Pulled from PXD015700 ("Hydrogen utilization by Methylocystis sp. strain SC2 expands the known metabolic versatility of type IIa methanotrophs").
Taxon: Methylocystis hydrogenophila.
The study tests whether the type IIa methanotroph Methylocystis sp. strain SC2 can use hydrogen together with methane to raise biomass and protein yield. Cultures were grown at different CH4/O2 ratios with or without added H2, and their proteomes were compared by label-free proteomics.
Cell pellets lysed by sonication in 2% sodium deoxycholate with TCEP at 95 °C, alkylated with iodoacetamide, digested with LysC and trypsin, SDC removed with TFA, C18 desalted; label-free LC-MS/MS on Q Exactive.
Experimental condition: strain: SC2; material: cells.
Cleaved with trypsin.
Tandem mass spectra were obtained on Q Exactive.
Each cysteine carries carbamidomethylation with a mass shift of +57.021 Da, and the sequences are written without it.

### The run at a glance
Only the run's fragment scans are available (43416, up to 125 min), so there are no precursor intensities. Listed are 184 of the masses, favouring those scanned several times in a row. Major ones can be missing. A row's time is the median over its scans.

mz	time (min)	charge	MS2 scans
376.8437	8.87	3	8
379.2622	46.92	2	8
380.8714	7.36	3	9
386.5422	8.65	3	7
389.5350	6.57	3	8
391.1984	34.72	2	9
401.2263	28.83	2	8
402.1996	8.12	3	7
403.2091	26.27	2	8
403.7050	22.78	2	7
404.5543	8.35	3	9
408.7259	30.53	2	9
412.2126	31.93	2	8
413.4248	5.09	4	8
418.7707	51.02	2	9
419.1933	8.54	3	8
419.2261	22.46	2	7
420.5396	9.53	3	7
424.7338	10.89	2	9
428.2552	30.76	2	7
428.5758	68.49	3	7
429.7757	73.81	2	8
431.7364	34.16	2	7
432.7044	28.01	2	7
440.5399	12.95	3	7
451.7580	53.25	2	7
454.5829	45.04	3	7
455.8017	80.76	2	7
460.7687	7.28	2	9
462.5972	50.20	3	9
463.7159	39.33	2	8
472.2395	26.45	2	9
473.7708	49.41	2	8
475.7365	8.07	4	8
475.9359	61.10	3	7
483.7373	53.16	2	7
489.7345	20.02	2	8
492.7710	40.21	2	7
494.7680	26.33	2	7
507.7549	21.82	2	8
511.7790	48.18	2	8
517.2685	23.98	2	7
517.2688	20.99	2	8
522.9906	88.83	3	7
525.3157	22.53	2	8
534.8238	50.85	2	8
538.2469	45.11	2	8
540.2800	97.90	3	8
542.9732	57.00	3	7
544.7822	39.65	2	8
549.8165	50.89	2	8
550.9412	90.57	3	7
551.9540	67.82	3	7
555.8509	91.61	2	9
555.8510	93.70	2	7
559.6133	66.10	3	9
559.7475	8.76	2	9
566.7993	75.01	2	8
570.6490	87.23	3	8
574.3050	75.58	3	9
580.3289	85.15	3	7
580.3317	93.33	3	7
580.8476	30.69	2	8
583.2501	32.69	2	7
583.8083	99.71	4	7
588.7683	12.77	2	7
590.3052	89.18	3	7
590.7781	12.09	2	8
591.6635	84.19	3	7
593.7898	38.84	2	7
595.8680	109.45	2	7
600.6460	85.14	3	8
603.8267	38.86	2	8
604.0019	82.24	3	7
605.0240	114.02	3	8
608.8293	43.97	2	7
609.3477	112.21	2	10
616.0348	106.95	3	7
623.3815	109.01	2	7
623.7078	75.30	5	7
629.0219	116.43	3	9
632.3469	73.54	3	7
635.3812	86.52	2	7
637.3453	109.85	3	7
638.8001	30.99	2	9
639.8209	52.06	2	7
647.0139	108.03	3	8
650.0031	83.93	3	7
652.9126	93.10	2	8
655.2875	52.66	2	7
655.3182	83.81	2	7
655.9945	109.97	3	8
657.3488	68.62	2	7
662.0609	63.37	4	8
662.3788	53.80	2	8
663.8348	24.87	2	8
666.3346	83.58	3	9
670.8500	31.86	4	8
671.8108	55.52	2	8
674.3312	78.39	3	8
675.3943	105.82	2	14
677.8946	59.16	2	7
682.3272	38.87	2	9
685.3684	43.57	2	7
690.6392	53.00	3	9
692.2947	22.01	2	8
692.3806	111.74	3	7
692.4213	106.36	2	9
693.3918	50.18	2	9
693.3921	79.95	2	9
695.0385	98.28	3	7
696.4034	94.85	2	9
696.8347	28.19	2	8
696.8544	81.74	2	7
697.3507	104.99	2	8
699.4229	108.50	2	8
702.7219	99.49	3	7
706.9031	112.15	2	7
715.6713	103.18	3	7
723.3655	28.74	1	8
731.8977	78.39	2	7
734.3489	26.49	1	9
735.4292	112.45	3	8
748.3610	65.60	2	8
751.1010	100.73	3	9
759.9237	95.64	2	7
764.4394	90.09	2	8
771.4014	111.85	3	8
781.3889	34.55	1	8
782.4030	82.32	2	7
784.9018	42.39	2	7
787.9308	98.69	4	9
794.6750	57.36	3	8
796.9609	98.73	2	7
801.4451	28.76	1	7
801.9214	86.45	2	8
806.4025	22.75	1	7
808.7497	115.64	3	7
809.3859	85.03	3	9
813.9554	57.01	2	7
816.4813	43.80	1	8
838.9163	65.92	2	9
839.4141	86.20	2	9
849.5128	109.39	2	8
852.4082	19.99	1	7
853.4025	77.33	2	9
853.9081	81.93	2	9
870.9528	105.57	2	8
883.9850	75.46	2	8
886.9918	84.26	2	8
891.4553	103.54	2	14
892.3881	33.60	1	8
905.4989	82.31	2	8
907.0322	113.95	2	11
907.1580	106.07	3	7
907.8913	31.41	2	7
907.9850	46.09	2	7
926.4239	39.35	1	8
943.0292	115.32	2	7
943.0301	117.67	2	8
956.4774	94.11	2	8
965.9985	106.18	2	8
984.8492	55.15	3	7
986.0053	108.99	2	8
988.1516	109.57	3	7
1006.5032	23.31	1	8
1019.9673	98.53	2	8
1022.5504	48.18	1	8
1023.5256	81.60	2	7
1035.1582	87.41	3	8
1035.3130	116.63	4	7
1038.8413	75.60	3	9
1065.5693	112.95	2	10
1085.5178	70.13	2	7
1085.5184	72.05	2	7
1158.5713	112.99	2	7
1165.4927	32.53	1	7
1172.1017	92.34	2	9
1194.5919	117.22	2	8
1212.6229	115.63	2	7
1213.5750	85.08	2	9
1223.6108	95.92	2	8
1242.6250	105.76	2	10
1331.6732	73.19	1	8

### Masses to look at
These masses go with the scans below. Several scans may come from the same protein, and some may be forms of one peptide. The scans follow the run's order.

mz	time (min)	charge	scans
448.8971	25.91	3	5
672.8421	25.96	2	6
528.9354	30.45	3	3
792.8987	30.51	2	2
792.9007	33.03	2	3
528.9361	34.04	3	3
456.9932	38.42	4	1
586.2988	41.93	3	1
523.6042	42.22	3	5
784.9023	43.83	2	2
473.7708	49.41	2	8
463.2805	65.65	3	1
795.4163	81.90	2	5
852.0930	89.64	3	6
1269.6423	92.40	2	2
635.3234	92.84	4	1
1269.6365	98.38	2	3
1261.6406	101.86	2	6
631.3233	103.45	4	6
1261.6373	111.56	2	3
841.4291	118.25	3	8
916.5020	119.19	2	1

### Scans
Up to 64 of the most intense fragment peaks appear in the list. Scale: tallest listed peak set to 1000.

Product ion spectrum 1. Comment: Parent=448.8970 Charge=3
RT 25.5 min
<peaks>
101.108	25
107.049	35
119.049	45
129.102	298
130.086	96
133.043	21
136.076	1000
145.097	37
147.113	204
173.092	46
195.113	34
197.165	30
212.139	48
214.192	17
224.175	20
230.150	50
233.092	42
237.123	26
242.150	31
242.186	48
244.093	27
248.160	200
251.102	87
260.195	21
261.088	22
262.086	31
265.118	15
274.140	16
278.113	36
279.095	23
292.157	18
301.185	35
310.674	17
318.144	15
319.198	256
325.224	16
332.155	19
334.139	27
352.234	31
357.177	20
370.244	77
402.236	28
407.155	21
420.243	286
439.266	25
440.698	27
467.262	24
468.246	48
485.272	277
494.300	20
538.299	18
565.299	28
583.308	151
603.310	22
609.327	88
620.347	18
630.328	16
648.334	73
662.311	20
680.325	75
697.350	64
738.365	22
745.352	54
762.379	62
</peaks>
Best match: KIQDYNYTATK
ID confidence: 99%
From: 5,6,7,8-tetrahydromethanopterin hydro-lyase (fae, A0A3G8M6D2, Methylocystis rosea)
Fragment ions: 147.113: y1 +K; 248.160: y2 +T; 319.198: y3 +A; 420.243: y4 +T; 583.308: y5 +Y; 292.157: y5^2+; 697.350: y6 +N; 242.186: b2 +KI; 370.244: b3 +Q; 485.272: b4 +D; 648.334: b5 +Y; 762.379: b6 +N; 129.102: y1-H2O; 130.086: y1-NH3; 230.150: y2-H2O; 301.185: y3-H2O; 402.236: y4-H2O; 565.299: y5-H2O; 680.325: y6-NH3; 224.175: b2-H2O; 352.234: b3-H2O; 467.262: b4-H2O; 468.246: b4-NH3; 630.328: b5-H2O; 745.352: b6-NH3; 101.108: a1; 214.192: a2; 145.097: internal TA-CO; 173.092: internal TA; 237.123: internal YT-CO; 242.150: internal IQ; 244.093: internal QD; 251.102: internal DY-CO; 265.118: internal YT; 274.140: internal TAT; 278.113: internal YN; 279.095: internal DY; 357.177: internal IQD; 407.155: internal QDY; 136.076: imm. Y

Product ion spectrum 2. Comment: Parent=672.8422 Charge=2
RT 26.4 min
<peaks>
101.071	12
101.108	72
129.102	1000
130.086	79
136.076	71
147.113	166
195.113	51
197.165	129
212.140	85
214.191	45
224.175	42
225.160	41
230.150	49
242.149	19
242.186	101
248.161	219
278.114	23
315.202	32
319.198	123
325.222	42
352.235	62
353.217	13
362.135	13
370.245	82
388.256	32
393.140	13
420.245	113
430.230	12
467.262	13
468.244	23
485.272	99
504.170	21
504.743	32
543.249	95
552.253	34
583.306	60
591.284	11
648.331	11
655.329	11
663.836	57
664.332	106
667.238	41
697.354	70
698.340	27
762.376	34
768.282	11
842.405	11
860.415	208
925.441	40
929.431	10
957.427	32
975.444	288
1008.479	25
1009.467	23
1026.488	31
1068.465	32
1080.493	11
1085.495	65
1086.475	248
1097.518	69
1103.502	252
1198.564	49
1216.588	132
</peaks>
The same neutral mass as scan 1, at another charge. Recurring here: that scan's b5, b6, y1, y2, y3, y4, y5 and y6.
Best match: KIQDYNYTATK
ID confidence: 99%
From: 5,6,7,8-tetrahydromethanopterin hydro-lyase (fae, A0A3G8M6D2, Methylocystis rosea)
Fragment ions: 147.113: y1 +K; 248.161: y2 +T; 319.198: y3 +A; 420.245: y4 +T; 583.306: y5 +Y; 697.354: y6 +N; 860.415: y7 +Y; 975.444: y8 +D; 1103.502: y9 +Q; 552.253: y9^2+; 1216.588: y10 +I; 242.186: b2 +KI; 370.245: b3 +Q; 485.272: b4 +D; 648.331: b5 +Y; 762.376: b6 +N; 925.441: b7 +Y; 1026.488: b8 +T; 1097.518: b9 +A; 1198.564: b10 +T; 129.102: y1-H2O; 130.086: y1-NH3; 230.150: y2-H2O; 842.405: y7-H2O; 957.427: y8-H2O; 1085.495: y9-H2O; 1086.475: y9-NH3; 543.249: y9-H2O^2+; 224.175: b2-H2O; 225.160: b2-NH3; 352.235: b3-H2O; 353.217: b3-NH3; 467.262: b4-H2O; 468.244: b4-NH3; 1008.479: b8-H2O; 1009.467: b8-NH3; 504.743: b8-H2O^2+; 1080.493: b9-NH3; 101.108: a1; 214.191: a2; 663.836: precursor-H2O^2+; 664.332: precursor-NH3^2+; 242.149: internal IQ; 278.114: internal YN; 393.140: internal DYN; 101.071: imm. Q; 136.076: imm. Y

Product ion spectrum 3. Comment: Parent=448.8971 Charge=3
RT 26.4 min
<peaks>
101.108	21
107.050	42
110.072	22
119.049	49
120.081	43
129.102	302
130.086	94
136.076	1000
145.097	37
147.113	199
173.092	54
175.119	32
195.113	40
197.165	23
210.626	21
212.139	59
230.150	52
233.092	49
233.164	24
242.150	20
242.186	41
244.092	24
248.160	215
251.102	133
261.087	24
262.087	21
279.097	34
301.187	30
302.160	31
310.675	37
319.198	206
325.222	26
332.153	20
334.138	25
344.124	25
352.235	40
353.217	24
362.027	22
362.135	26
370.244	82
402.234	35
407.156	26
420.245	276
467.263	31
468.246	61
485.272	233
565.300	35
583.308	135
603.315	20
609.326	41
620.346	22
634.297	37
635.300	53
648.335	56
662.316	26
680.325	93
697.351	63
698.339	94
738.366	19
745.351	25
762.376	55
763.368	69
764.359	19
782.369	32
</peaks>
Same precursor as scan 1. Recurring here: scan 1's b5, b6, y1, y2, y3, y4, y5 and y6.
Best match: KIQDYNYTATK
ID confidence: 99%
From: 5,6,7,8-tetrahydromethanopterin hydro-lyase (fae, A0A3G8M6D2, Methylocystis rosea)
Fragment ions: 147.113: y1 +K; 248.160: y2 +T; 319.198: y3 +A; 420.245: y4 +T; 210.626: y4^2+; 583.308: y5 +Y; 697.351: y6 +N; 242.186: b2 +KI; 370.244: b3 +Q; 485.272: b4 +D; 648.335: b5 +Y; 762.376: b6 +N; 129.102: y1-H2O; 130.086: y1-NH3; 230.150: y2-H2O; 301.187: y3-H2O; 402.234: y4-H2O; 565.300: y5-H2O; 680.325: y6-NH3; 352.235: b3-H2O; 353.217: b3-NH3; 467.263: b4-H2O; 468.246: b4-NH3; 745.351: b6-NH3; 101.108: a1; 145.097: internal TA-CO; 173.092: internal TA; 242.150: internal IQ; 244.092: internal QD; 251.102: internal DY-CO; 279.097: internal DY; 407.156: internal QDY; 136.076: imm. Y

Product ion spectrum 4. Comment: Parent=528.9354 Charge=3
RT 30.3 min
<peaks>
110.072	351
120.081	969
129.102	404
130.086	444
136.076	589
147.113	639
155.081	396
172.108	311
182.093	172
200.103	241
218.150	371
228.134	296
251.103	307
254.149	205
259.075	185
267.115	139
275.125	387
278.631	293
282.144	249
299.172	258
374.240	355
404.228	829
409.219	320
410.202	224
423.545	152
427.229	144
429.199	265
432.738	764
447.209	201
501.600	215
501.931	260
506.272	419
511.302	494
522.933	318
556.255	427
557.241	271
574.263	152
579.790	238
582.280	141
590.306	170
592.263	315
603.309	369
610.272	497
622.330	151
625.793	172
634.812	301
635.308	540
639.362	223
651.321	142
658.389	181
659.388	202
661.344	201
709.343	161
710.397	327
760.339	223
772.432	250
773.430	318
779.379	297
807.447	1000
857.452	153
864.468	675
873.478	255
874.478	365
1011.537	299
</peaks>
Best match: QAVQM(+15.99)FGPAQHGVAK
ID confidence: 99%
From: 5,6,7,8-tetrahydromethanopterin hydro-lyase (fae, A0A3G8M6D2, Methylocystis rosea)
Fragment ions: 147.113: y1 +K; 218.150: y2 +A; 374.240: y4 +GV; 511.302: y5 +H; 639.362: y6 +Q; 710.397: y7 +A; 807.447: y8 +P; 404.228: y8^2+; 864.468: y9 +G; 432.738: y9^2+; 1011.537: y10 +F; 506.272: y10^2+; 579.790: y11^2+ +M(+15.99); 200.103: b2 +QA; 299.172: b3 +V; 427.229: b4 +Q; 574.263: b5 +M(+15.99); 129.102: y1-H2O; 130.086: y1-NH3; 622.330: y6-NH3; 635.308: y12-NH3^2+; 182.093: b2-H2O; 282.144: b3-NH3; 409.219: b4-H2O; 410.202: b4-NH3; 556.255: b5-H2O; 557.241: b5-NH3; 760.339: b7-H2O; 625.793: b12-H2O^2+; 172.108: a2; 522.933: precursor-H2O^3+; 155.081: internal GP; 228.134: internal VQ; 590.306: internal PAQHGV; 110.072: imm. H; 120.081: imm. F

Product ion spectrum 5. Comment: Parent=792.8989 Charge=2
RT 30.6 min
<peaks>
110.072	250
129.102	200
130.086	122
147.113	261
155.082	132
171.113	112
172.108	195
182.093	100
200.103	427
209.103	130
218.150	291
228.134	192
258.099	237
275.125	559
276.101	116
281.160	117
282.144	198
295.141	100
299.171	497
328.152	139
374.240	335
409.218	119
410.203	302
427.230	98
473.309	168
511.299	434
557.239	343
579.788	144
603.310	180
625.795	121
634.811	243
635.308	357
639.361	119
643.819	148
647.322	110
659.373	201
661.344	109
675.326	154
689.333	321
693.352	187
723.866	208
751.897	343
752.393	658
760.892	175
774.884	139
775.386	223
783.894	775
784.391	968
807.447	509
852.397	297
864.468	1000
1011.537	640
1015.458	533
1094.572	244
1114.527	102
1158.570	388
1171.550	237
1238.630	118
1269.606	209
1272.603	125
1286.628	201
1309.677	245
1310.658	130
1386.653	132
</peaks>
The same neutral mass as scan 4, in a different charge state and at about the same time. Recurring here: scan 4's y2, y4, y5, y6, y8, y9, y10 and y11^2+.
Best match: QAVQM(+15.99)FGPAQHGVAK
ID confidence: 99%
From: 5,6,7,8-tetrahydromethanopterin hydro-lyase (fae, A0A3G8M6D2, Methylocystis rosea)
Fragment ions: 147.113: y1 +K; 218.150: y2 +A; 374.240: y4 +GV; 511.299: y5 +H; 639.361: y6 +Q; 807.447: y8 +PA; 864.468: y9 +G; 1011.537: y10 +F; 1158.570: y11 +M(+15.99); 579.788: y11^2+; 1286.628: y12 +Q; 643.819: y12^2+; 693.352: y13^2+ +V; 200.103: b2 +QA; 299.171: b3 +V; 427.230: b4 +Q; 129.102: y1-H2O; 130.086: y1-NH3; 1094.572: y11-CH4SO; 1269.606: y12-NH3; 635.308: y12-NH3^2+; 182.093: b2-H2O; 281.160: b3-H2O; 282.144: b3-NH3; 409.218: b4-H2O; 410.203: b4-NH3; 557.239: b5-NH3; 625.795: b12-H2O^2+; 675.326: b13-H2O^2+; 172.108: a2; 783.894: precursor-H2O^2+; 784.391: precursor-NH3^2+; 155.082: internal GP; 171.113: internal AV; 228.134: internal VQ; 276.101: internal QM(+15.99); 110.072: imm. H

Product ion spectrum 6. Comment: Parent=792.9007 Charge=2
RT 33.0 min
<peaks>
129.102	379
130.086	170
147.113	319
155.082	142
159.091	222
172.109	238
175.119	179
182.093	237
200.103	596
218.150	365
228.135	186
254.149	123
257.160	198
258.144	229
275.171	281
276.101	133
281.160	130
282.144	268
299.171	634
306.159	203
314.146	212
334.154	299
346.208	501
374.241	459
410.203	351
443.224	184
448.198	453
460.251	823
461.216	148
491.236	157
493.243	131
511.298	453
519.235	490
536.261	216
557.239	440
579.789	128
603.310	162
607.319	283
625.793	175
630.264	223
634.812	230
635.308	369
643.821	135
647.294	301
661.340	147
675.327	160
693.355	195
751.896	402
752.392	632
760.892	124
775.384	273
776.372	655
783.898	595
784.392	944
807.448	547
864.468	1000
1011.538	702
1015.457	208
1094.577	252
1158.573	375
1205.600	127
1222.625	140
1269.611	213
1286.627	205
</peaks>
Same neutral mass as scan 4, in a different charge state, but 3 min later. Recurring here: that scan's y1, y2, y4, y5, y8, y9, y10 and y11^2+.
Best match: QAVQM(+15.99)FGPAQHGVAK
ID confidence: 99%
From: 5,6,7,8-tetrahydromethanopterin hydro-lyase (fae, A0A3G8M6D2, Methylocystis rosea)
Fragment ions: 147.113: y1 +K; 218.150: y2 +A; 374.241: y4 +GV; 511.298: y5 +H; 807.448: y8 +PAQ; 864.468: y9 +G; 1011.538: y10 +F; 1158.573: y11 +M(+15.99); 579.789: y11^2+; 1286.627: y12 +Q; 643.821: y12^2+; 693.355: y13^2+ +V; 200.103: b2 +QA; 299.171: b3 +V; 129.102: y1-H2O; 130.086: y1-NH3; 1094.577: y11-CH4SO; 1222.625: y12-CH4SO; 1269.611: y12-NH3; 635.308: y12-NH3^2+; 182.093: b2-H2O; 281.160: b3-H2O; 282.144: b3-NH3; 410.203: b4-NH3; 557.239: b5-NH3; 625.793: b12-H2O^2+; 675.327: b13-H2O^2+; 172.109: a2; 783.898: precursor-H2O^2+; 784.392: precursor-NH3^2+; 155.082: internal GP; 228.135: internal VQ; 276.101: internal QM(+15.99); 491.236: internal PAQHG

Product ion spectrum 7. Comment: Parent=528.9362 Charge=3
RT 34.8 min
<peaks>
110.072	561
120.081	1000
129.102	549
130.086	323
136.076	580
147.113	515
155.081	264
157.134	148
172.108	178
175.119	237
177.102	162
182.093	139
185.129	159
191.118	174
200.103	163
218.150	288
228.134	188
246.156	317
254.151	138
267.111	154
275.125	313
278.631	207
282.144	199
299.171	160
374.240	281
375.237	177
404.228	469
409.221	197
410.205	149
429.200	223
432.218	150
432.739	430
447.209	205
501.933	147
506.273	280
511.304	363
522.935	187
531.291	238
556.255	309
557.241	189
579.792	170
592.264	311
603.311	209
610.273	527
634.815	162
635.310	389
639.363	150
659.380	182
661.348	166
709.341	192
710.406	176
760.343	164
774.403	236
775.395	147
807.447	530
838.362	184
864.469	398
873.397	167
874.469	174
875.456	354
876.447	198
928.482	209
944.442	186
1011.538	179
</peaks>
Same neutral mass as scan 6, at another charge, but 2 min later. Shared peaks include that scan's y1, y2, y4, y5, y8, y9, y10 and y11^2+.
Best match: QAVQM(+15.99)FGPAQHGVAK
ID confidence: 99%
From: 5,6,7,8-tetrahydromethanopterin hydro-lyase (fae, A0A3G8M6D2, Methylocystis rosea)
Fragment ions: 147.113: y1 +K; 218.150: y2 +A; 374.240: y4 +GV; 511.304: y5 +H; 639.363: y6 +Q; 807.447: y8 +PA; 404.228: y8^2+; 864.469: y9 +G; 432.739: y9^2+; 1011.538: y10 +F; 506.273: y10^2+; 579.792: y11^2+ +M(+15.99); 200.103: b2 +QA; 299.171: b3 +V; 129.102: y1-H2O; 130.086: y1-NH3; 635.310: y12-NH3^2+; 182.093: b2-H2O; 282.144: b3-NH3; 409.221: b4-H2O; 410.205: b4-NH3; 556.255: b5-H2O; 557.241: b5-NH3; 760.343: b7-H2O; 172.108: a2; 522.935: precursor-H2O^3+; 155.081: internal GP; 228.134: internal VQ; 110.072: imm. H; 120.081: imm. F

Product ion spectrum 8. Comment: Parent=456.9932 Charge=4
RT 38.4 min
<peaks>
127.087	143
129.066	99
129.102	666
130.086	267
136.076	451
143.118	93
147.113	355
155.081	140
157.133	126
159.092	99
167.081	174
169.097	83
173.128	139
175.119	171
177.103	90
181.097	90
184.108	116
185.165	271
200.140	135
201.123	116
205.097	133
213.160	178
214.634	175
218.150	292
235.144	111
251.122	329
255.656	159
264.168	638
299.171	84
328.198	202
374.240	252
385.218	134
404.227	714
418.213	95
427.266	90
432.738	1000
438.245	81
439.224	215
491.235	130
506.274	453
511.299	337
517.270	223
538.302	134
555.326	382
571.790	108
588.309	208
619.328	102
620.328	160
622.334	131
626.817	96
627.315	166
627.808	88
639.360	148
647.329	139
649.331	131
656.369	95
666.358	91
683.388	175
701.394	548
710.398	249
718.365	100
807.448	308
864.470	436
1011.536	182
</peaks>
Compared with scan 6, the neutral mass is about 240.16 Da heavier. Shared peaks include scan 6's y1, y2, y4, y5, y8, y9 and y10.
Best match: GAKQAVQMFGPAQHGVAK
ID confidence: 99%
From: 5,6,7,8-tetrahydromethanopterin hydro-lyase (fae, A0A3G8M6D2, Methylocystis rosea)
Fragment ions: 147.113: y1 +K; 218.150: y2 +A; 374.240: y4 +GV; 511.299: y5 +H; 639.360: y6 +Q; 710.398: y7 +A; 807.448: y8 +P; 404.227: y8^2+; 864.470: y9 +G; 432.738: y9^2+; 1011.536: y10 +F; 506.274: y10^2+; 571.790: y11^2+ +M; 129.066: b2 +GA; 385.218: b4 +KQ; 555.326: b6 +AV; 683.388: b7 +Q; 129.102: y1-H2O; 130.086: y1-NH3; 200.140: y2-H2O; 201.123: y2-NH3; 622.334: y6-NH3; 627.315: y12-NH3^2+; 184.108: b4-H2O^2+; 438.245: b5-H2O; 538.302: b6-NH3; 666.358: b7-NH3; 127.087: internal GP-CO; 155.081: internal GP; 169.097: internal PA; 177.103: internal FG-CO; 205.097: internal FG; 299.171: internal QAV; 328.198: internal AKQ; 427.266: internal KQAV; 491.235: internal PAQHG

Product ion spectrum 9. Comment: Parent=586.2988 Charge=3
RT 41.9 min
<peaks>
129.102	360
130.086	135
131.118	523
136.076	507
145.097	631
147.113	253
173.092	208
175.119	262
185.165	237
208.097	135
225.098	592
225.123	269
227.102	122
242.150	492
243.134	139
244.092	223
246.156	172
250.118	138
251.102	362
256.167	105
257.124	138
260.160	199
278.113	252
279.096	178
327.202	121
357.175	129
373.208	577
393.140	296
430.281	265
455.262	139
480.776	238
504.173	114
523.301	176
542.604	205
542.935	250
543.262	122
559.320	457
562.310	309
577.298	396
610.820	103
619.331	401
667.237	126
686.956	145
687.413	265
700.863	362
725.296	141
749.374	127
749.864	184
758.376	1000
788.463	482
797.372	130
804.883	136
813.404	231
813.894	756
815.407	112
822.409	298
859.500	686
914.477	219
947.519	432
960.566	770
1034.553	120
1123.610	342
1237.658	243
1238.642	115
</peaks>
Best match: IQDYNYTATKEAIAR
ID confidence: 99%
From: 5,6,7,8-tetrahydromethanopterin hydro-lyase (fae, A0A3G8M6D2, Methylocystis rosea)
Fragment ions: 175.119: y1 +R; 246.156: y2 +A; 430.281: y4 +AI; 559.320: y5 +E; 687.413: y6 +K; 788.463: y7 +T; 859.500: y8 +A; 480.776: y9^2+ +T; 1123.610: y10 +Y; 562.310: y10^2+; 1237.658: y11 +N; 619.331: y11^2+; 700.863: y12^2+ +Y; 758.376: y13^2+ +D; 822.409: y14^2+ +Q; 242.150: b2 +IQ; 357.175: b3 +D; 610.820: y11-NH3^2+; 749.374: y13-H2O^2+; 749.864: y13-NH3^2+; 813.404: y14-H2O^2+; 813.894: y14-NH3^2+; 225.123: b2-NH3; 145.097: internal TA-CO; 173.092: internal TA; 244.092: internal QD; 250.118: internal YN-CO; 251.102: internal DY-CO; 256.167: internal AIA; 278.113: internal YN; 279.096: internal DY; 393.140: internal DYN; 136.076: imm. Y

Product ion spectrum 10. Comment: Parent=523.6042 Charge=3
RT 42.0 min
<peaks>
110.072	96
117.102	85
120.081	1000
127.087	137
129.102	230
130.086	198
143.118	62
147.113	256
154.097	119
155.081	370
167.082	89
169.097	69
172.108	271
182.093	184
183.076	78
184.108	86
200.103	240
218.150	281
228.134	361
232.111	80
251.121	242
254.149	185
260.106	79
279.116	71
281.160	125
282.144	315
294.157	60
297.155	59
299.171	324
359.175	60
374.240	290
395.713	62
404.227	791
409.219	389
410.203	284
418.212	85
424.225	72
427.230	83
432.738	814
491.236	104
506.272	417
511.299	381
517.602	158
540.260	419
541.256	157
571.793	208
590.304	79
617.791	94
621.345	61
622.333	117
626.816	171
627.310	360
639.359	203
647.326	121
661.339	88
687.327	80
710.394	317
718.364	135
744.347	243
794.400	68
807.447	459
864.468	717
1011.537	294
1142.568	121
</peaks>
Compared with scan 5, this peptide measures about 15.99 Da lighter. Shared peaks include scan 5's y1, y2, y4, y5, y6, y8, y9 and y10. Shifted by that mass, divided by the ion's charge: scan 5's y11 to 1142.568, y11^2+ to 571.793.
Best match: QAVQMFGPAQHGVAK
ID confidence: 99%
From: 5,6,7,8-tetrahydromethanopterin hydro-lyase (fae, A0A3G8M6D2, Methylocystis rosea)
Fragment ions: 147.113: y1 +K; 218.150: y2 +A; 374.240: y4 +GV; 511.299: y5 +H; 639.359: y6 +Q; 710.394: y7 +A; 807.447: y8 +P; 404.227: y8^2+; 864.468: y9 +G; 432.738: y9^2+; 1011.537: y10 +F; 506.272: y10^2+; 1142.568: y11 +M; 571.793: y11^2+; 200.103: b2 +QA; 299.171: b3 +V; 427.230: b4 +Q; 129.102: y1-H2O; 130.086: y1-NH3; 622.333: y6-NH3; 395.713: y8-NH3^2+; 424.225: y9-NH3^2+; 627.310: y12-NH3^2+; 182.093: b2-H2O; 183.076: b2-NH3; 281.160: b3-H2O; 282.144: b3-NH3; 409.219: b4-H2O; 410.203: b4-NH3; 540.260: b5-H2O; 687.327: b6-H2O; 744.347: b7-H2O; 617.791: b12-H2O^2+; 172.108: a2; 517.602: precursor-H2O^3+; 127.087: internal GP-CO; 155.081: internal GP; 169.097: internal PA; 228.134: internal VQ; 232.111: internal QM-CO; 251.121: internal MF-CO; 260.106: internal QM; 279.116: internal MF; 294.157: internal HGV; 297.155: internal PAQ; 359.175: internal VQM; 491.236: internal PAQHG; 590.304: internal PAQHGV; 110.072: imm. H; 120.081: imm. F

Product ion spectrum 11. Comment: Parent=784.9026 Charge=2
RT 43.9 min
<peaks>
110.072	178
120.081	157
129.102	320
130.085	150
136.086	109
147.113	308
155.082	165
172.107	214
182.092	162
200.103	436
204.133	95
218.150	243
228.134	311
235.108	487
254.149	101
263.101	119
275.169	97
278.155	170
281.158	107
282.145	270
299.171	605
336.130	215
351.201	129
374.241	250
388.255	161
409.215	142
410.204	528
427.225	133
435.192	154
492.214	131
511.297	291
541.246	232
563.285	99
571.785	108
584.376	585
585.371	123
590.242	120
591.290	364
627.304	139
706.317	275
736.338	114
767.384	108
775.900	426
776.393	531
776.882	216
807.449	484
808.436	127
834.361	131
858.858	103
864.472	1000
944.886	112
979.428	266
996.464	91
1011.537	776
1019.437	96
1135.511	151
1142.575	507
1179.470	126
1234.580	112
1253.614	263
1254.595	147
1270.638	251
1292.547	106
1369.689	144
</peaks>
The same neutral mass as scan 10, in a different charge state, but 2 min later. Recurring here: scan 10's y2, y4, y5, y8, y9, y10, y11 and y11^2+.
Best match: QAVQMFGPAQHGVAK
ID confidence: 99%
From: 5,6,7,8-tetrahydromethanopterin hydro-lyase (fae, A0A3G8M6D2, Methylocystis rosea)
Fragment ions: 147.113: y1 +K; 218.150: y2 +A; 374.241: y4 +GV; 511.297: y5 +H; 807.449: y8 +PAQ; 864.472: y9 +G; 1011.537: y10 +F; 1142.575: y11 +M; 571.785: y11^2+; 1270.638: y12 +Q; 1369.689: y13 +V; 200.103: b2 +QA; 299.171: b3 +V; 427.225: b4 +Q; 129.102: y1-H2O; 130.085: y1-NH3; 563.285: y11-NH3^2+; 1253.614: y12-NH3; 627.304: y12-NH3^2+; 182.092: b2-H2O; 281.158: b3-H2O; 282.145: b3-NH3; 409.215: b4-H2O; 410.204: b4-NH3; 541.246: b5-NH3; 1234.580: b12-H2O; 172.107: a2; 775.900: precursor-H2O^2+; 776.393: precursor-NH3^2+; 155.082: internal GP; 228.134: internal VQ; 110.072: imm. H; 120.081: imm. F

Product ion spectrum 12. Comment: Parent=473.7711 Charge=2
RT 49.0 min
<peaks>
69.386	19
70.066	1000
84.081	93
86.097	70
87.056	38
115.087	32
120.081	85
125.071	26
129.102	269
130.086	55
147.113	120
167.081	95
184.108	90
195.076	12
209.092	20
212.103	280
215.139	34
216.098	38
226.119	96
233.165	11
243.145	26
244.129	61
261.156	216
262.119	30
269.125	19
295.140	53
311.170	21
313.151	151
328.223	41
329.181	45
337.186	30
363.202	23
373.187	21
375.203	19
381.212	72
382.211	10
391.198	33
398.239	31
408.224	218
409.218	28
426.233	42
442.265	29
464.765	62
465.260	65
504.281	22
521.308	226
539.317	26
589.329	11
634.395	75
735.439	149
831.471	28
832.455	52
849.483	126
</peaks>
Best match: PNTILFNK
ID confidence: 99%
From: 5,6,7,8-tetrahydromethanopterin hydro-lyase (fae, A0A3G8M6D2, Methylocystis rosea)
Fragment ions: 147.113: y1 +K; 261.156: y2 +N; 408.224: y3 +F; 521.308: y4 +L; 634.395: y5 +I; 735.439: y6 +T; 849.483: y7 +N; 212.103: b2 +PN; 313.151: b3 +T; 426.233: b4 +I; 539.317: b5 +L; 129.102: y1-H2O; 130.086: y1-NH3; 243.145: y2-H2O; 244.129: y2-NH3; 391.198: y3-NH3; 504.281: y4-NH3; 831.471: y7-H2O; 832.455: y7-NH3; 195.076: b2-NH3; 295.140: b3-H2O; 184.108: a2; 398.239: a4; 464.765: precursor-H2O^2+; 465.260: precursor-NH3^2+; 215.139: internal TI; 216.098: internal NT; 262.119: internal FN; 311.170: internal NTI-H2O; 328.223: internal TIL; 329.181: internal NTI; 375.203: internal LFN; 442.265: internal NTIL; 70.066: imm. P; 84.081: imm. K-NH3; 86.097: imm. L/I; 87.056: imm. N; 120.081: imm. F

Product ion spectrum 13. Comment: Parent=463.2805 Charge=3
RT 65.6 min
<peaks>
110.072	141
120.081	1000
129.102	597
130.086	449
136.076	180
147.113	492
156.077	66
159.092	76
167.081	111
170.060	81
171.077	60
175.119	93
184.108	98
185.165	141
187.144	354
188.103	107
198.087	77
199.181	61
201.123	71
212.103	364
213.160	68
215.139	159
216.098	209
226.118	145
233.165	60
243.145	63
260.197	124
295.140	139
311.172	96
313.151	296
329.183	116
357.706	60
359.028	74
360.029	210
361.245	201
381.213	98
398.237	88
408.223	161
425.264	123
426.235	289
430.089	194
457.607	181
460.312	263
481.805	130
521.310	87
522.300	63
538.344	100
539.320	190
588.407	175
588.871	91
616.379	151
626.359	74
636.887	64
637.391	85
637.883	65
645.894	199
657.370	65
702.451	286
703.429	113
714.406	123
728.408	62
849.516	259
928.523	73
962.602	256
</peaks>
Relative to scan 12, this peptide measures about 441.29 Da heavier. The peaks in common include scan 12's b2, b3, b4, b5 and y1. Moved by the same mass: scan 12's y2 to 702.451 (y6 here), y3 to 849.516 (y7 here), y4 to 962.602 (y8 here).
Best match: PNTILFNKVTIK
ID confidence: 99%
From: 5,6,7,8-tetrahydromethanopterin hydro-lyase (fae, A0A3G8M6D2, Methylocystis rosea)
Fragment ions: 147.113: y1 +K; 260.197: y2 +I; 361.245: y3 +T; 460.312: y4 +V; 588.407: y5 +K; 702.451: y6 +N; 849.516: y7 +F; 425.264: y7^2+; 962.602: y8 +L; 481.805: y8^2+; 538.344: y9^2+ +I; 588.871: y10^2+ +T; 645.894: y11^2+ +N; 212.103: b2 +PN; 313.151: b3 +T; 426.235: b4 +I; 539.320: b5 +L; 928.523: b8 +FNK; 129.102: y1-H2O; 130.086: y1-NH3; 636.887: y11-H2O^2+; 295.140: b3-H2O; 408.223: b4-H2O; 521.310: b5-H2O; 184.108: a2; 398.237: a4; 457.607: precursor-NH3^3+; 187.144: internal TI-CO; 188.103: internal NT-CO; 198.087: internal NT-H2O; 201.123: internal VT; 215.139: internal TI; 216.098: internal NT; 243.145: internal NK; 311.172: internal NTI-H2O; 329.183: internal NTI; 120.081: imm. F; 637.391: y11-H2O^2+ 13C

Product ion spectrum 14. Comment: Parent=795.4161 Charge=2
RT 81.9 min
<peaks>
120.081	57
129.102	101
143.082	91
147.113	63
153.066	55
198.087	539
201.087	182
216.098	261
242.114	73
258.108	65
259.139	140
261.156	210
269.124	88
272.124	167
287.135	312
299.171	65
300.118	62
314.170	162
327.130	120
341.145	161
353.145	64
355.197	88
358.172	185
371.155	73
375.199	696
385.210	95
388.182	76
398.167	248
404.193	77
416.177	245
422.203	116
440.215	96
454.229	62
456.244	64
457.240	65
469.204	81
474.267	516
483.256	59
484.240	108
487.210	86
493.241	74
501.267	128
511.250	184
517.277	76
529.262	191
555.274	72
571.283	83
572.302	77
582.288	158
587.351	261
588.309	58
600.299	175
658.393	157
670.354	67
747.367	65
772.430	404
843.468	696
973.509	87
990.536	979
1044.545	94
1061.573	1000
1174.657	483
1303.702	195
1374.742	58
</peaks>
Best match: GSAAELAFANALVNNK
ID confidence: 99%
From: 5,6,7,8-tetrahydromethanopterin hydro-lyase (fae, A0A3G8M6D2, Methylocystis rosea)
Fragment ions: 147.113: y1 +K; 261.156: y2 +N; 375.199: y3 +N; 474.267: y4 +V; 587.351: y5 +L; 658.393: y6 +A; 772.430: y7 +N; 843.468: y8 +A; 990.536: y9 +F; 1061.573: y10 +A; 1174.657: y11 +L; 1303.702: y12 +E; 1374.742: y13 +A; 216.098: b3 +GSA; 287.135: b4 +A; 416.177: b5 +E; 529.262: b6 +L; 600.299: b7 +A; 747.367: b8 +F; 129.102: y1-H2O; 358.172: y3-NH3; 457.240: y4-NH3; 973.509: y9-NH3; 1044.545: y10-NH3; 198.087: b3-H2O; 269.124: b4-H2O; 398.167: b5-H2O; 511.250: b6-H2O; 582.288: b7-H2O; 259.139: a4; 388.182: a5; 501.267: a6; 572.302: a7; 143.082: internal AA; 201.087: internal AE; 272.124: internal AAE; 299.171: internal NAL; 314.170: internal AEL; 385.210: internal AAEL; 404.193: internal AFAN; 120.081: imm. F

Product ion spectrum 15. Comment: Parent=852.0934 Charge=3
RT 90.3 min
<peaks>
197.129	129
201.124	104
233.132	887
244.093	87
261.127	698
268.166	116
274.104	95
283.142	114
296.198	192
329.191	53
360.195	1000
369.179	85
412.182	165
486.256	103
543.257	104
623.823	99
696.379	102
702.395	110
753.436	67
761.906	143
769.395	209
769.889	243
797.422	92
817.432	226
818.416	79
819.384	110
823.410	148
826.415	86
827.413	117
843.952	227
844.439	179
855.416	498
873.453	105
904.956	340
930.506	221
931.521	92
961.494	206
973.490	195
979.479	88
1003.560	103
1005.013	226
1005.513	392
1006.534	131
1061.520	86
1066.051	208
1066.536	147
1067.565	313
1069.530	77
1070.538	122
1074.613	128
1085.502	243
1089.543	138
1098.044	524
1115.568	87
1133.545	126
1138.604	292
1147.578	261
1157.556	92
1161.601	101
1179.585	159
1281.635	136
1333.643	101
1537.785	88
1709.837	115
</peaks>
Best match: M(+15.99)LVGESLVGDGNEVAHIDLIM(+15.99)GPR
ID confidence: 99%
From: 5,6,7,8-tetrahydromethanopterin hydro-lyase (fae, A0A3G8M6D2, Methylocystis rosea)
Fragment ions: 329.191: y3 +GPR; 702.395: y6 +LIM(+15.99); 817.432: y7 +D; 930.506: y8 +I; 1067.565: y9 +H; 1138.604: y10 +A; 1537.785: y14; 769.395: y14^2+; 1709.837: y16 +GD; 855.416: y16^2+; 904.956: y17^2+ +V; 961.494: y18^2+ +L; 1005.013: y19^2+ +S; 1069.530: y20^2+ +E; 1098.044: y21^2+ +G; 1147.578: y22^2+ +V; 261.127: b2 +M(+15.99)L; 360.195: b3 +V; 1074.613: y10-CH4SO; 1066.051: y21-CH4SO^2+; 197.129: b2-CH4SO; 296.198: b3-CH4SO; 1133.545: b22-NH3^2+; 233.132: a2; 201.124: internal SL; 244.093: internal NE; 274.104: internal GES; 1005.513: y19^2+ 13C

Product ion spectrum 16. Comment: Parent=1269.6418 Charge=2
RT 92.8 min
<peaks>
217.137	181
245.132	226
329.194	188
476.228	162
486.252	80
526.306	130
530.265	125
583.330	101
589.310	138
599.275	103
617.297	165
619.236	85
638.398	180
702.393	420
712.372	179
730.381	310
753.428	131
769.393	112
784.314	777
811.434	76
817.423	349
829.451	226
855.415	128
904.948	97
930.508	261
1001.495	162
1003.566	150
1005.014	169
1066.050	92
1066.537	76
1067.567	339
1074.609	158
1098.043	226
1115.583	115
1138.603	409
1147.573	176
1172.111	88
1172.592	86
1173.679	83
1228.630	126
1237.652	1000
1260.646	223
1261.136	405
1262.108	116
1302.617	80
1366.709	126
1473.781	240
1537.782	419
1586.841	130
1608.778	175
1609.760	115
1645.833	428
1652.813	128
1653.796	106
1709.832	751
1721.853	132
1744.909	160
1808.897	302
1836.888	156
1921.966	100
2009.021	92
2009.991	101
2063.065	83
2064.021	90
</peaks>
Against scan 15, this peptide measures about 15.99 Da lighter. Shared peaks include scan 15's y14, y14^2+, y16, y16^2+, y17^2+, y19^2+, y21^2+ and y22^2+. Moved by the same mass: scan 15's b2 to 245.132.
Best match: MLVGESLVGDGNEVAHIDLIM(+15.99)GPR
ID confidence: 99%
From: 5,6,7,8-tetrahydromethanopterin hydro-lyase (fae, A0A3G8M6D2, Methylocystis rosea)
Fragment ions: 329.194: y3 +GPR; 476.228: y4 +M(+15.99); 589.310: y5 +I; 702.393: y6 +L; 817.423: y7 +D; 930.508: y8 +I; 1067.567: y9 +H; 1138.603: y10 +A; 1366.709: y12 +EV; 1537.782: y14 +GN; 769.393: y14^2+; 1652.813: y15 +D; 1709.832: y16 +G; 855.415: y16^2+; 1808.897: y17 +V; 904.948: y17^2+; 1921.966: y18 +L; 2009.021: y19 +S; 1005.014: y19^2+; 1098.043: y21^2+ +GE; 1147.573: y22^2+ +V; 245.132: b2 +ML; 530.265: b5 +VGE; 617.297: b6 +S; 730.381: b7 +L; 829.451: b8 +V; 1001.495: b10 +GD; 1608.778: b16; 1721.853: b17 +I; 1836.888: b18 +D; 2063.065: b20 +LI; 638.398: y6-CH4SO; 753.428: y7-CH4SO; 1003.566: y9-CH4SO; 1074.609: y10-CH4SO; 1173.679: y11-CH4SO; 1473.781: y14-CH4SO; 1645.833: y16-CH4SO; 1744.909: y17-CH4SO; 1066.050: y21-CH4SO^2+; 1115.583: y22-CH4SO^2+; 712.372: b7-H2O; 811.434: b8-H2O; 217.137: a2; 1260.646: precursor-H2O^2+; 1261.136: precursor-NH3^2+

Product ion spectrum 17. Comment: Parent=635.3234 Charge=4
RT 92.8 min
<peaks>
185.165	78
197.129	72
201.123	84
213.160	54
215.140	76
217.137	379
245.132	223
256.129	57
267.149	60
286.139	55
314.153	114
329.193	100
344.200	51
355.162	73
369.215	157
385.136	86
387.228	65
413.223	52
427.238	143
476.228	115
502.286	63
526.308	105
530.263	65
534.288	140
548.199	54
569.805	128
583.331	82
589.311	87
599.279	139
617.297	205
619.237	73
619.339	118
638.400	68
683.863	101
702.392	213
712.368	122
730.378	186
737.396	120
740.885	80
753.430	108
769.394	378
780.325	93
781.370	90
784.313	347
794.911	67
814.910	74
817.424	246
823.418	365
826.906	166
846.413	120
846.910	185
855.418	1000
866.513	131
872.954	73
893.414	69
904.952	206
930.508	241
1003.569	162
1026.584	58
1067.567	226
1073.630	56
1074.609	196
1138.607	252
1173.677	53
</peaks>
The same neutral mass as scan 16, in a different charge state and at about the same time. Shared peaks include that scan's y6, y7, y8, y9, y10, y14^2+, y16^2+ and y17^2+.
Best match: MLVGESLVGDGNEVAHIDLIM(+15.99)GPR
ID confidence: 99%
From: 5,6,7,8-tetrahydromethanopterin hydro-lyase (fae, A0A3G8M6D2, Methylocystis rosea)
Fragment ions: 329.193: y3 +GPR; 476.228: y4 +M(+15.99); 589.311: y5 +I; 702.392: y6 +L; 817.424: y7 +D; 930.508: y8 +I; 1067.567: y9 +H; 534.288: y9^2+; 1138.607: y10 +A; 569.805: y10^2+; 619.339: y11^2+ +V; 683.863: y12^2+ +E; 740.885: y13^2+ +N; 769.394: y14^2+ +G; 826.906: y15^2+ +D; 855.418: y16^2+ +G; 904.952: y17^2+ +V; 245.132: b2 +ML; 344.200: b3 +V; 530.263: b5 +GE; 617.297: b6 +S; 730.378: b7 +L; 638.400: y6-CH4SO; 753.430: y7-CH4SO; 866.513: y8-CH4SO; 1003.569: y9-CH4SO; 502.286: y9-CH4SO^2+; 1074.609: y10-CH4SO; 1173.677: y11-CH4SO; 737.396: y14-CH4SO^2+; 794.911: y15-CH4SO^2+; 823.418: y16-CH4SO^2+; 846.413: y16-H2O^2+; 846.910: y16-NH3^2+; 872.954: y17-CH4SO^2+; 599.279: b6-H2O; 712.368: b7-H2O; 217.137: a2; 185.165: internal LV-CO; 201.123: internal SL; 213.160: internal LV; 286.139: internal VGE

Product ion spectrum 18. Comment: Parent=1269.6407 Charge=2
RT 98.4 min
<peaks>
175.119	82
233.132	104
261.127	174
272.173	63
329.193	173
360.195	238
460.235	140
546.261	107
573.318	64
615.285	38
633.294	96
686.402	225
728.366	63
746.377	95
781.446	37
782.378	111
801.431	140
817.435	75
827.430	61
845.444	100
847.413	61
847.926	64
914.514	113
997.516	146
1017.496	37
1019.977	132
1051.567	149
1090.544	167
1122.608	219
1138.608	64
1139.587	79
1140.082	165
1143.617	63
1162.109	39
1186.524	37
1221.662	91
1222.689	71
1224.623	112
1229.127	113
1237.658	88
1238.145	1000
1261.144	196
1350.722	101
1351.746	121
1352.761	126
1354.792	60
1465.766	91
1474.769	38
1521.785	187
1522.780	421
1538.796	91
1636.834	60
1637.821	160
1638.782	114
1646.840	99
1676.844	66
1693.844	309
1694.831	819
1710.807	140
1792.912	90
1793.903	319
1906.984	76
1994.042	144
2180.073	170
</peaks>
Relative to scan 15, this peptide measures about 15.99 Da lighter. The peaks in common include scan 15's b2, b3 and y3. Moved by the same mass: scan 15's y6 to 686.402, y7 to 801.431, y8 to 914.514, y9 to 1051.567, y10 to 1122.608.
Best match: M(+15.99)LVGESLVGDGNEVAHIDLIMGPR
ID confidence: 99%
From: 5,6,7,8-tetrahydromethanopterin hydro-lyase (fae, A0A3G8M6D2, Methylocystis rosea)
Fragment ions: 175.119: y1 +R; 272.173: y2 +P; 329.193: y3 +G; 460.235: y4 +M; 573.318: y5 +I; 686.402: y6 +L; 801.431: y7 +D; 914.514: y8 +I; 1051.567: y9 +H; 1122.608: y10 +A; 1350.722: y12 +EV; 1521.785: y14 +GN; 1693.844: y16 +GD; 847.413: y16^2+; 1792.912: y17 +V; 1139.587: y22^2+; 261.127: b2 +M(+15.99)L; 360.195: b3 +V; 546.261: b5 +GE; 633.294: b6 +S; 746.377: b7 +L; 845.444: b8 +V; 1017.496: b10 +GD; 615.285: b6-H2O; 728.366: b7-H2O; 781.446: b8-CH4SO; 827.430: b8-H2O; 233.132: a2; 1140.082: y22^2+ 13C

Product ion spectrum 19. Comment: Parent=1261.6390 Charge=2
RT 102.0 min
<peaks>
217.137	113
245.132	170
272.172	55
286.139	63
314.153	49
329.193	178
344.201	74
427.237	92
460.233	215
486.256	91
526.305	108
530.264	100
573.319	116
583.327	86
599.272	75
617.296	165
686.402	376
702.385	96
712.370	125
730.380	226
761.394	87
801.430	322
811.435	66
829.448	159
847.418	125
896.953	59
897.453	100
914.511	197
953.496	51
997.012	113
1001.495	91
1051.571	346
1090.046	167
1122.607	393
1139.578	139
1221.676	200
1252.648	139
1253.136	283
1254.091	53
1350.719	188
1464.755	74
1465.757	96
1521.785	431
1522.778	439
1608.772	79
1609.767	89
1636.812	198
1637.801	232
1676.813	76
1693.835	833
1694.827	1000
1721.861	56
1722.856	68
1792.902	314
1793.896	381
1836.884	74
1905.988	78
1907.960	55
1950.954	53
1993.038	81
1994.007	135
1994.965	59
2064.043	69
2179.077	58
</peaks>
Against scan 17, this peptide measures about 16.00 Da lighter. Recurring here: scan 17's b2, b3, b5, b6, b7 and y3. Shifted by that mass: that scan's y4 to 460.233, y5 to 573.319, y6 to 686.402, y7 to 801.430, y8 to 914.511.
Best match: MLVGESLVGDGNEVAHIDLIMGPR
ID confidence: 99%
From: 5,6,7,8-tetrahydromethanopterin hydro-lyase (fae, A0A3G8M6D2, Methylocystis rosea)
Fragment ions: 272.172: y2 +PR; 329.193: y3 +G; 460.233: y4 +M; 573.319: y5 +I; 686.402: y6 +L; 801.430: y7 +D; 914.511: y8 +I; 1051.571: y9 +H; 1122.607: y10 +A; 1221.676: y11 +V; 1350.719: y12 +E; 1464.755: y13 +N; 1521.785: y14 +G; 761.394: y14^2+; 1636.812: y15 +D; 1693.835: y16 +G; 847.418: y16^2+; 1792.902: y17 +V; 896.953: y17^2+; 1905.988: y18 +L; 953.496: y18^2+; 997.012: y19^2+ +S; 2179.077: y21 +GE; 1090.046: y21^2+; 1139.578: y22^2+ +V; 245.132: b2 +ML; 344.201: b3 +V; 530.264: b5 +GE; 617.296: b6 +S; 730.380: b7 +L; 829.448: b8 +V; 1001.495: b10 +GD; 1608.772: b16; 1721.861: b17 +I; 1836.884: b18 +D; 1676.813: y16-NH3; 712.370: b7-H2O; 811.435: b8-H2O; 217.137: a2; 702.385: a7; 1253.136: precursor-NH3^2+; 286.139: internal VGE; 897.453: y17^2+ 13C; 1465.757: y13 13C; 1522.778: y14 13C; 1609.767: b16 13C; 1694.827: y16 13C; 1722.856: b17 13C; 1793.896: y17 13C

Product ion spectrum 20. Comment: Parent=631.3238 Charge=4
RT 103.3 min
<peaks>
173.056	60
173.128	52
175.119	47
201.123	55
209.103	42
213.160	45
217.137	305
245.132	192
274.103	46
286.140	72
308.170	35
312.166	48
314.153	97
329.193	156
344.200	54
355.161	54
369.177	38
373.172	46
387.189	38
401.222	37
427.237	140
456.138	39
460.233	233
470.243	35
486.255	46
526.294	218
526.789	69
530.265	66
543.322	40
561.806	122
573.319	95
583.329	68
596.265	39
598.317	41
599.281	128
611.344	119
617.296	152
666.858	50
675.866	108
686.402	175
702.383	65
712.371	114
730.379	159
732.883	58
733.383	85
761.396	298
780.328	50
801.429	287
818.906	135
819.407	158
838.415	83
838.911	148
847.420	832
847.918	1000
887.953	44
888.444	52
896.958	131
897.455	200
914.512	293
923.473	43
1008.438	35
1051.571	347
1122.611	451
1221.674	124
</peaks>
Same neutral mass as scan 19, in a different charge state. Recurring here: that scan's y7, y8, y9, y10, y11, y14^2+, y16^2+ and y17^2+.
Best match: MLVGESLVGDGNEVAHIDLIMGPR
ID confidence: 99%
From: 5,6,7,8-tetrahydromethanopterin hydro-lyase (fae, A0A3G8M6D2, Methylocystis rosea)
Fragment ions: 175.119: y1 +R; 329.193: y3 +GP; 460.233: y4 +M; 573.319: y5 +I; 686.402: y6 +L; 801.429: y7 +D; 914.512: y8 +I; 1051.571: y9 +H; 526.294: y9^2+; 1122.611: y10 +A; 561.806: y10^2+; 1221.674: y11 +V; 611.344: y11^2+; 675.866: y12^2+ +E; 732.883: y13^2+ +N; 761.396: y14^2+ +G; 818.906: y15^2+ +D; 847.420: y16^2+ +G; 896.958: y17^2+ +V; 245.132: b2 +ML; 344.200: b3 +V; 401.222: b4 +G; 530.265: b5 +E; 617.296: b6 +S; 730.379: b7 +L; 312.166: y3-NH3; 666.858: y12-H2O^2+; 838.415: y16-H2O^2+; 838.911: y16-NH3^2+; 887.953: y17-H2O^2+; 888.444: y17-NH3^2+; 599.281: b6-H2O; 712.371: b7-H2O; 217.137: a2; 702.383: a7; 173.056: internal GD; 173.128: internal SL-CO; 201.123: internal SL; 209.103: internal AH; 213.160: internal LV; 274.103: internal GES; 286.140: internal VGE; 308.170: internal VAH; 373.172: internal VGES; 387.189: internal GESL; 733.383: y13^2+ 13C; 819.407: y15^2+ 13C; 847.918: y16^2+ 13C; 897.455: y17^2+ 13C

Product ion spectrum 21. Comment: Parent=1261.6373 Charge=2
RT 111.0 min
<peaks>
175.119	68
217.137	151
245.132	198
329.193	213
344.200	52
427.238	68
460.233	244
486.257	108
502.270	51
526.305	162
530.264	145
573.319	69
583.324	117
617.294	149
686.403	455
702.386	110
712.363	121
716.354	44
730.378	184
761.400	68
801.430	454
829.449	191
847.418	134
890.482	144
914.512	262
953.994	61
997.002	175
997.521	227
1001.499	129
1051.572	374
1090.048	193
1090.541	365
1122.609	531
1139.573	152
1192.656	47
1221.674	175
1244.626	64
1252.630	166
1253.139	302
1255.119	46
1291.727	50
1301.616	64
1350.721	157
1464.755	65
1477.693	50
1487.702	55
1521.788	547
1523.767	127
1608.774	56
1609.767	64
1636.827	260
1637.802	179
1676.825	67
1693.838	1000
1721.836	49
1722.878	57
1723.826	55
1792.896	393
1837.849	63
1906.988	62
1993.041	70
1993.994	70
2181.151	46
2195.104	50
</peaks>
The same precursor as scan 19, but 9 min later. Shared peaks include that scan's y14^2+, y15, y16, y16^2+, y17, y19^2+, y21^2+ and y22^2+.
Best match: MLVGESLVGDGNEVAHIDLIMGPR
ID confidence: 99%
From: 5,6,7,8-tetrahydromethanopterin hydro-lyase (fae, A0A3G8M6D2, Methylocystis rosea)
Fragment ions: 175.119: y1 +R; 329.193: y3 +GP; 460.233: y4 +M; 573.319: y5 +I; 686.403: y6 +L; 801.430: y7 +D; 914.512: y8 +I; 1051.572: y9 +H; 1122.609: y10 +A; 1221.674: y11 +V; 1350.721: y12 +E; 1464.755: y13 +N; 1521.788: y14 +G; 761.400: y14^2+; 1636.827: y15 +D; 1693.838: y16 +G; 847.418: y16^2+; 1792.896: y17 +V; 1993.041: y19 +SL; 997.002: y19^2+; 1090.048: y21^2+ +GE; 1139.573: y22^2+ +V; 245.132: b2 +ML; 344.200: b3 +V; 530.264: b5 +GE; 617.294: b6 +S; 730.378: b7 +L; 829.449: b8 +V; 1001.499: b10 +GD; 1301.616: b13 +GNE; 1608.774: b16 +VAH; 1721.836: b17 +I; 1676.825: y16-NH3; 712.363: b7-H2O; 217.137: a2; 502.270: a5; 702.386: a7; 1252.630: precursor-H2O^2+; 1253.139: precursor-NH3^2+; 1090.541: y21^2+ 13C; 1609.767: b16 13C

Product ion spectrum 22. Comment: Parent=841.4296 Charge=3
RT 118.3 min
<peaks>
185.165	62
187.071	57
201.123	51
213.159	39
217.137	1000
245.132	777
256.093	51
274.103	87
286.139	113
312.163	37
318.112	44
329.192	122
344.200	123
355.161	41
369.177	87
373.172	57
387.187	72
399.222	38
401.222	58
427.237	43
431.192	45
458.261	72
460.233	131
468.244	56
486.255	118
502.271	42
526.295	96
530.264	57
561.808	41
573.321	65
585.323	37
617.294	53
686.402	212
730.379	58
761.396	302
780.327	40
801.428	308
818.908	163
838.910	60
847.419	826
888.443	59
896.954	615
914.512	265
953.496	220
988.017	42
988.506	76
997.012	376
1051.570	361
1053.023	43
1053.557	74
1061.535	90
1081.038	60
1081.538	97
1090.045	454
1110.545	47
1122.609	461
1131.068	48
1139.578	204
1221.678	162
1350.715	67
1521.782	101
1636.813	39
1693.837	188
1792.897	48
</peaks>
Same neutral mass as scan 20, at another charge, but 15 min later. The peaks in common include scan 20's y9^2+, y10, y10^2+, y11, y14^2+, y15^2+, y16^2+ and y17^2+.
Best match: MLVGESLVGDGNEVAHIDLIMGPR
ID confidence: 99%
From: 5,6,7,8-tetrahydromethanopterin hydro-lyase (fae, A0A3G8M6D2, Methylocystis rosea)
Fragment ions: 329.192: y3 +GPR; 460.233: y4 +M; 573.321: y5 +I; 686.402: y6 +L; 801.428: y7 +D; 914.512: y8 +I; 1051.570: y9 +H; 526.295: y9^2+; 1122.609: y10 +A; 561.808: y10^2+; 1221.678: y11 +V; 1350.715: y12 +E; 1521.782: y14 +GN; 761.396: y14^2+; 1636.813: y15 +D; 818.908: y15^2+; 1693.837: y16 +G; 847.419: y16^2+; 1792.897: y17 +V; 896.954: y17^2+; 953.496: y18^2+ +L; 997.012: y19^2+ +S; 1061.535: y20^2+ +E; 1090.045: y21^2+ +G; 1139.578: y22^2+ +V; 245.132: b2 +ML; 344.200: b3 +V; 401.222: b4 +G; 530.264: b5 +E; 617.294: b6 +S; 730.379: b7 +L; 312.163: y3-NH3; 838.910: y16-NH3^2+; 888.443: y17-NH3^2+; 988.506: y19-NH3^2+; 1053.023: y20-NH3^2+; 1081.038: y21-H2O^2+; 1081.538: y21-NH3^2+; 1131.068: y22-NH3^2+; 217.137: a2; 502.271: a5; 185.165: internal LV-CO; 187.071: internal GE; 201.123: internal SL; 213.159: internal LV; 256.093: internal GES-H2O; 274.103: internal GES; 286.139: internal VGE; 373.172: internal VGES; 387.187: internal GESL; 399.222: internal LVGE

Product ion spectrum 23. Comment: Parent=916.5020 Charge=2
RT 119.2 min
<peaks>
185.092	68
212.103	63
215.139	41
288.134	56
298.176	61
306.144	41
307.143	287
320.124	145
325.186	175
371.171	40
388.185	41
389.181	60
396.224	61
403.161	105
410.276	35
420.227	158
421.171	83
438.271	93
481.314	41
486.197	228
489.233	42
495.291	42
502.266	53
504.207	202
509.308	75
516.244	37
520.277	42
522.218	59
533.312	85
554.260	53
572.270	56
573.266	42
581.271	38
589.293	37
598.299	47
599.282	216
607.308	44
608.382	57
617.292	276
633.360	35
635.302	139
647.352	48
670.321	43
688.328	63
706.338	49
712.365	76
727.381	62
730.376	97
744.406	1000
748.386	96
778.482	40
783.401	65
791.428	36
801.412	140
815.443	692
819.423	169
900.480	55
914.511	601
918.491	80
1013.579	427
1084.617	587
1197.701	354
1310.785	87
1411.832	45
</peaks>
Best match: DGFTTLLAVVAPNLLCK
ID confidence: 99%
From: 5,6,7,8-tetrahydromethanopterin hydro-lyase (fae, A0A3G8M6D2, Methylocystis rosea)
Fragment ions: 307.143: y2 +CK; 420.227: y3 +L; 533.312: y4 +L; 647.352: y5 +N; 744.406: y6 +P; 815.443: y7 +A; 914.511: y8 +V; 1013.579: y9 +V; 1084.617: y10 +A; 1197.701: y11 +L; 1310.785: y12 +L; 1411.832: y13 +T; 320.124: b3 +DGF; 421.171: b4 +T; 522.218: b5 +T; 635.302: b6 +L; 748.386: b7 +L; 819.423: b8 +A; 918.491: b9 +V; 727.381: y6-NH3; 403.161: b4-H2O; 504.207: b5-H2O; 617.292: b6-H2O; 730.376: b7-H2O; 801.412: b8-H2O; 900.480: b9-H2O; 607.308: a6; 791.428: a8; 212.103: internal PN; 215.139: internal TL; 288.134: internal GFT-H2O; 306.144: internal GFT; 325.186: internal PNL; 396.224: internal APNL; 438.271: internal PNLL; 598.299: internal PNLLC

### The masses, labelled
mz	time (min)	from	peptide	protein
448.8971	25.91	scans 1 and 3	KIQDYNYTATK	fae
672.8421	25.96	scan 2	KIQDYNYTATK	fae
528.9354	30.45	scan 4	QAVQM(+15.99)FGPAQHGVAK	fae
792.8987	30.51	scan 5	QAVQM(+15.99)FGPAQHGVAK	fae
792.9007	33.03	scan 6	QAVQM(+15.99)FGPAQHGVAK	fae
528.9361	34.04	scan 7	QAVQM(+15.99)FGPAQHGVAK	fae
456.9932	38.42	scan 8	GAKQAVQMFGPAQHGVAK	fae
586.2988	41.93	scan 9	IQDYNYTATKEAIAR	fae
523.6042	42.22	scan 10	QAVQMFGPAQHGVAK	fae
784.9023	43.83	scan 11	QAVQMFGPAQHGVAK	fae
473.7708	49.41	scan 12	PNTILFNK	fae
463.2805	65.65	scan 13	PNTILFNKVTIK	fae
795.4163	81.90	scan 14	GSAAELAFANALVNNK	fae
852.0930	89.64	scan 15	M(+15.99)LVGESLVGDGNEVAHIDLIM(+15.99)GPR	fae
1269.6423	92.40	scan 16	MLVGESLVGDGNEVAHIDLIM(+15.99)GPR	fae
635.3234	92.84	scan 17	MLVGESLVGDGNEVAHIDLIM(+15.99)GPR	fae
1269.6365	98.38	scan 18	M(+15.99)LVGESLVGDGNEVAHIDLIMGPR	fae
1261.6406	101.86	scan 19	MLVGESLVGDGNEVAHIDLIMGPR	fae
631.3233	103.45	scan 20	MLVGESLVGDGNEVAHIDLIMGPR	fae
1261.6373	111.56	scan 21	MLVGESLVGDGNEVAHIDLIMGPR	fae
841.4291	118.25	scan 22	MLVGESLVGDGNEVAHIDLIMGPR	fae
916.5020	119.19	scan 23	DGFTTLLAVVAPNLLCK	fae

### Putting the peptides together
- Scans 1, 2, 3, 4, 5, 6, 7, 8, 9, 10, 11, 12, 13, 14, 15, 16, 17, 18, 19, 20, 21, 22 and 23: 9 peptides of 5,6,7,8-tetrahydromethanopterin hydro-lyase (fae, A0A3G8M6D2, Methylocystis rosea). These scans cover residues 7-93 and 129-144 of its 169 residues.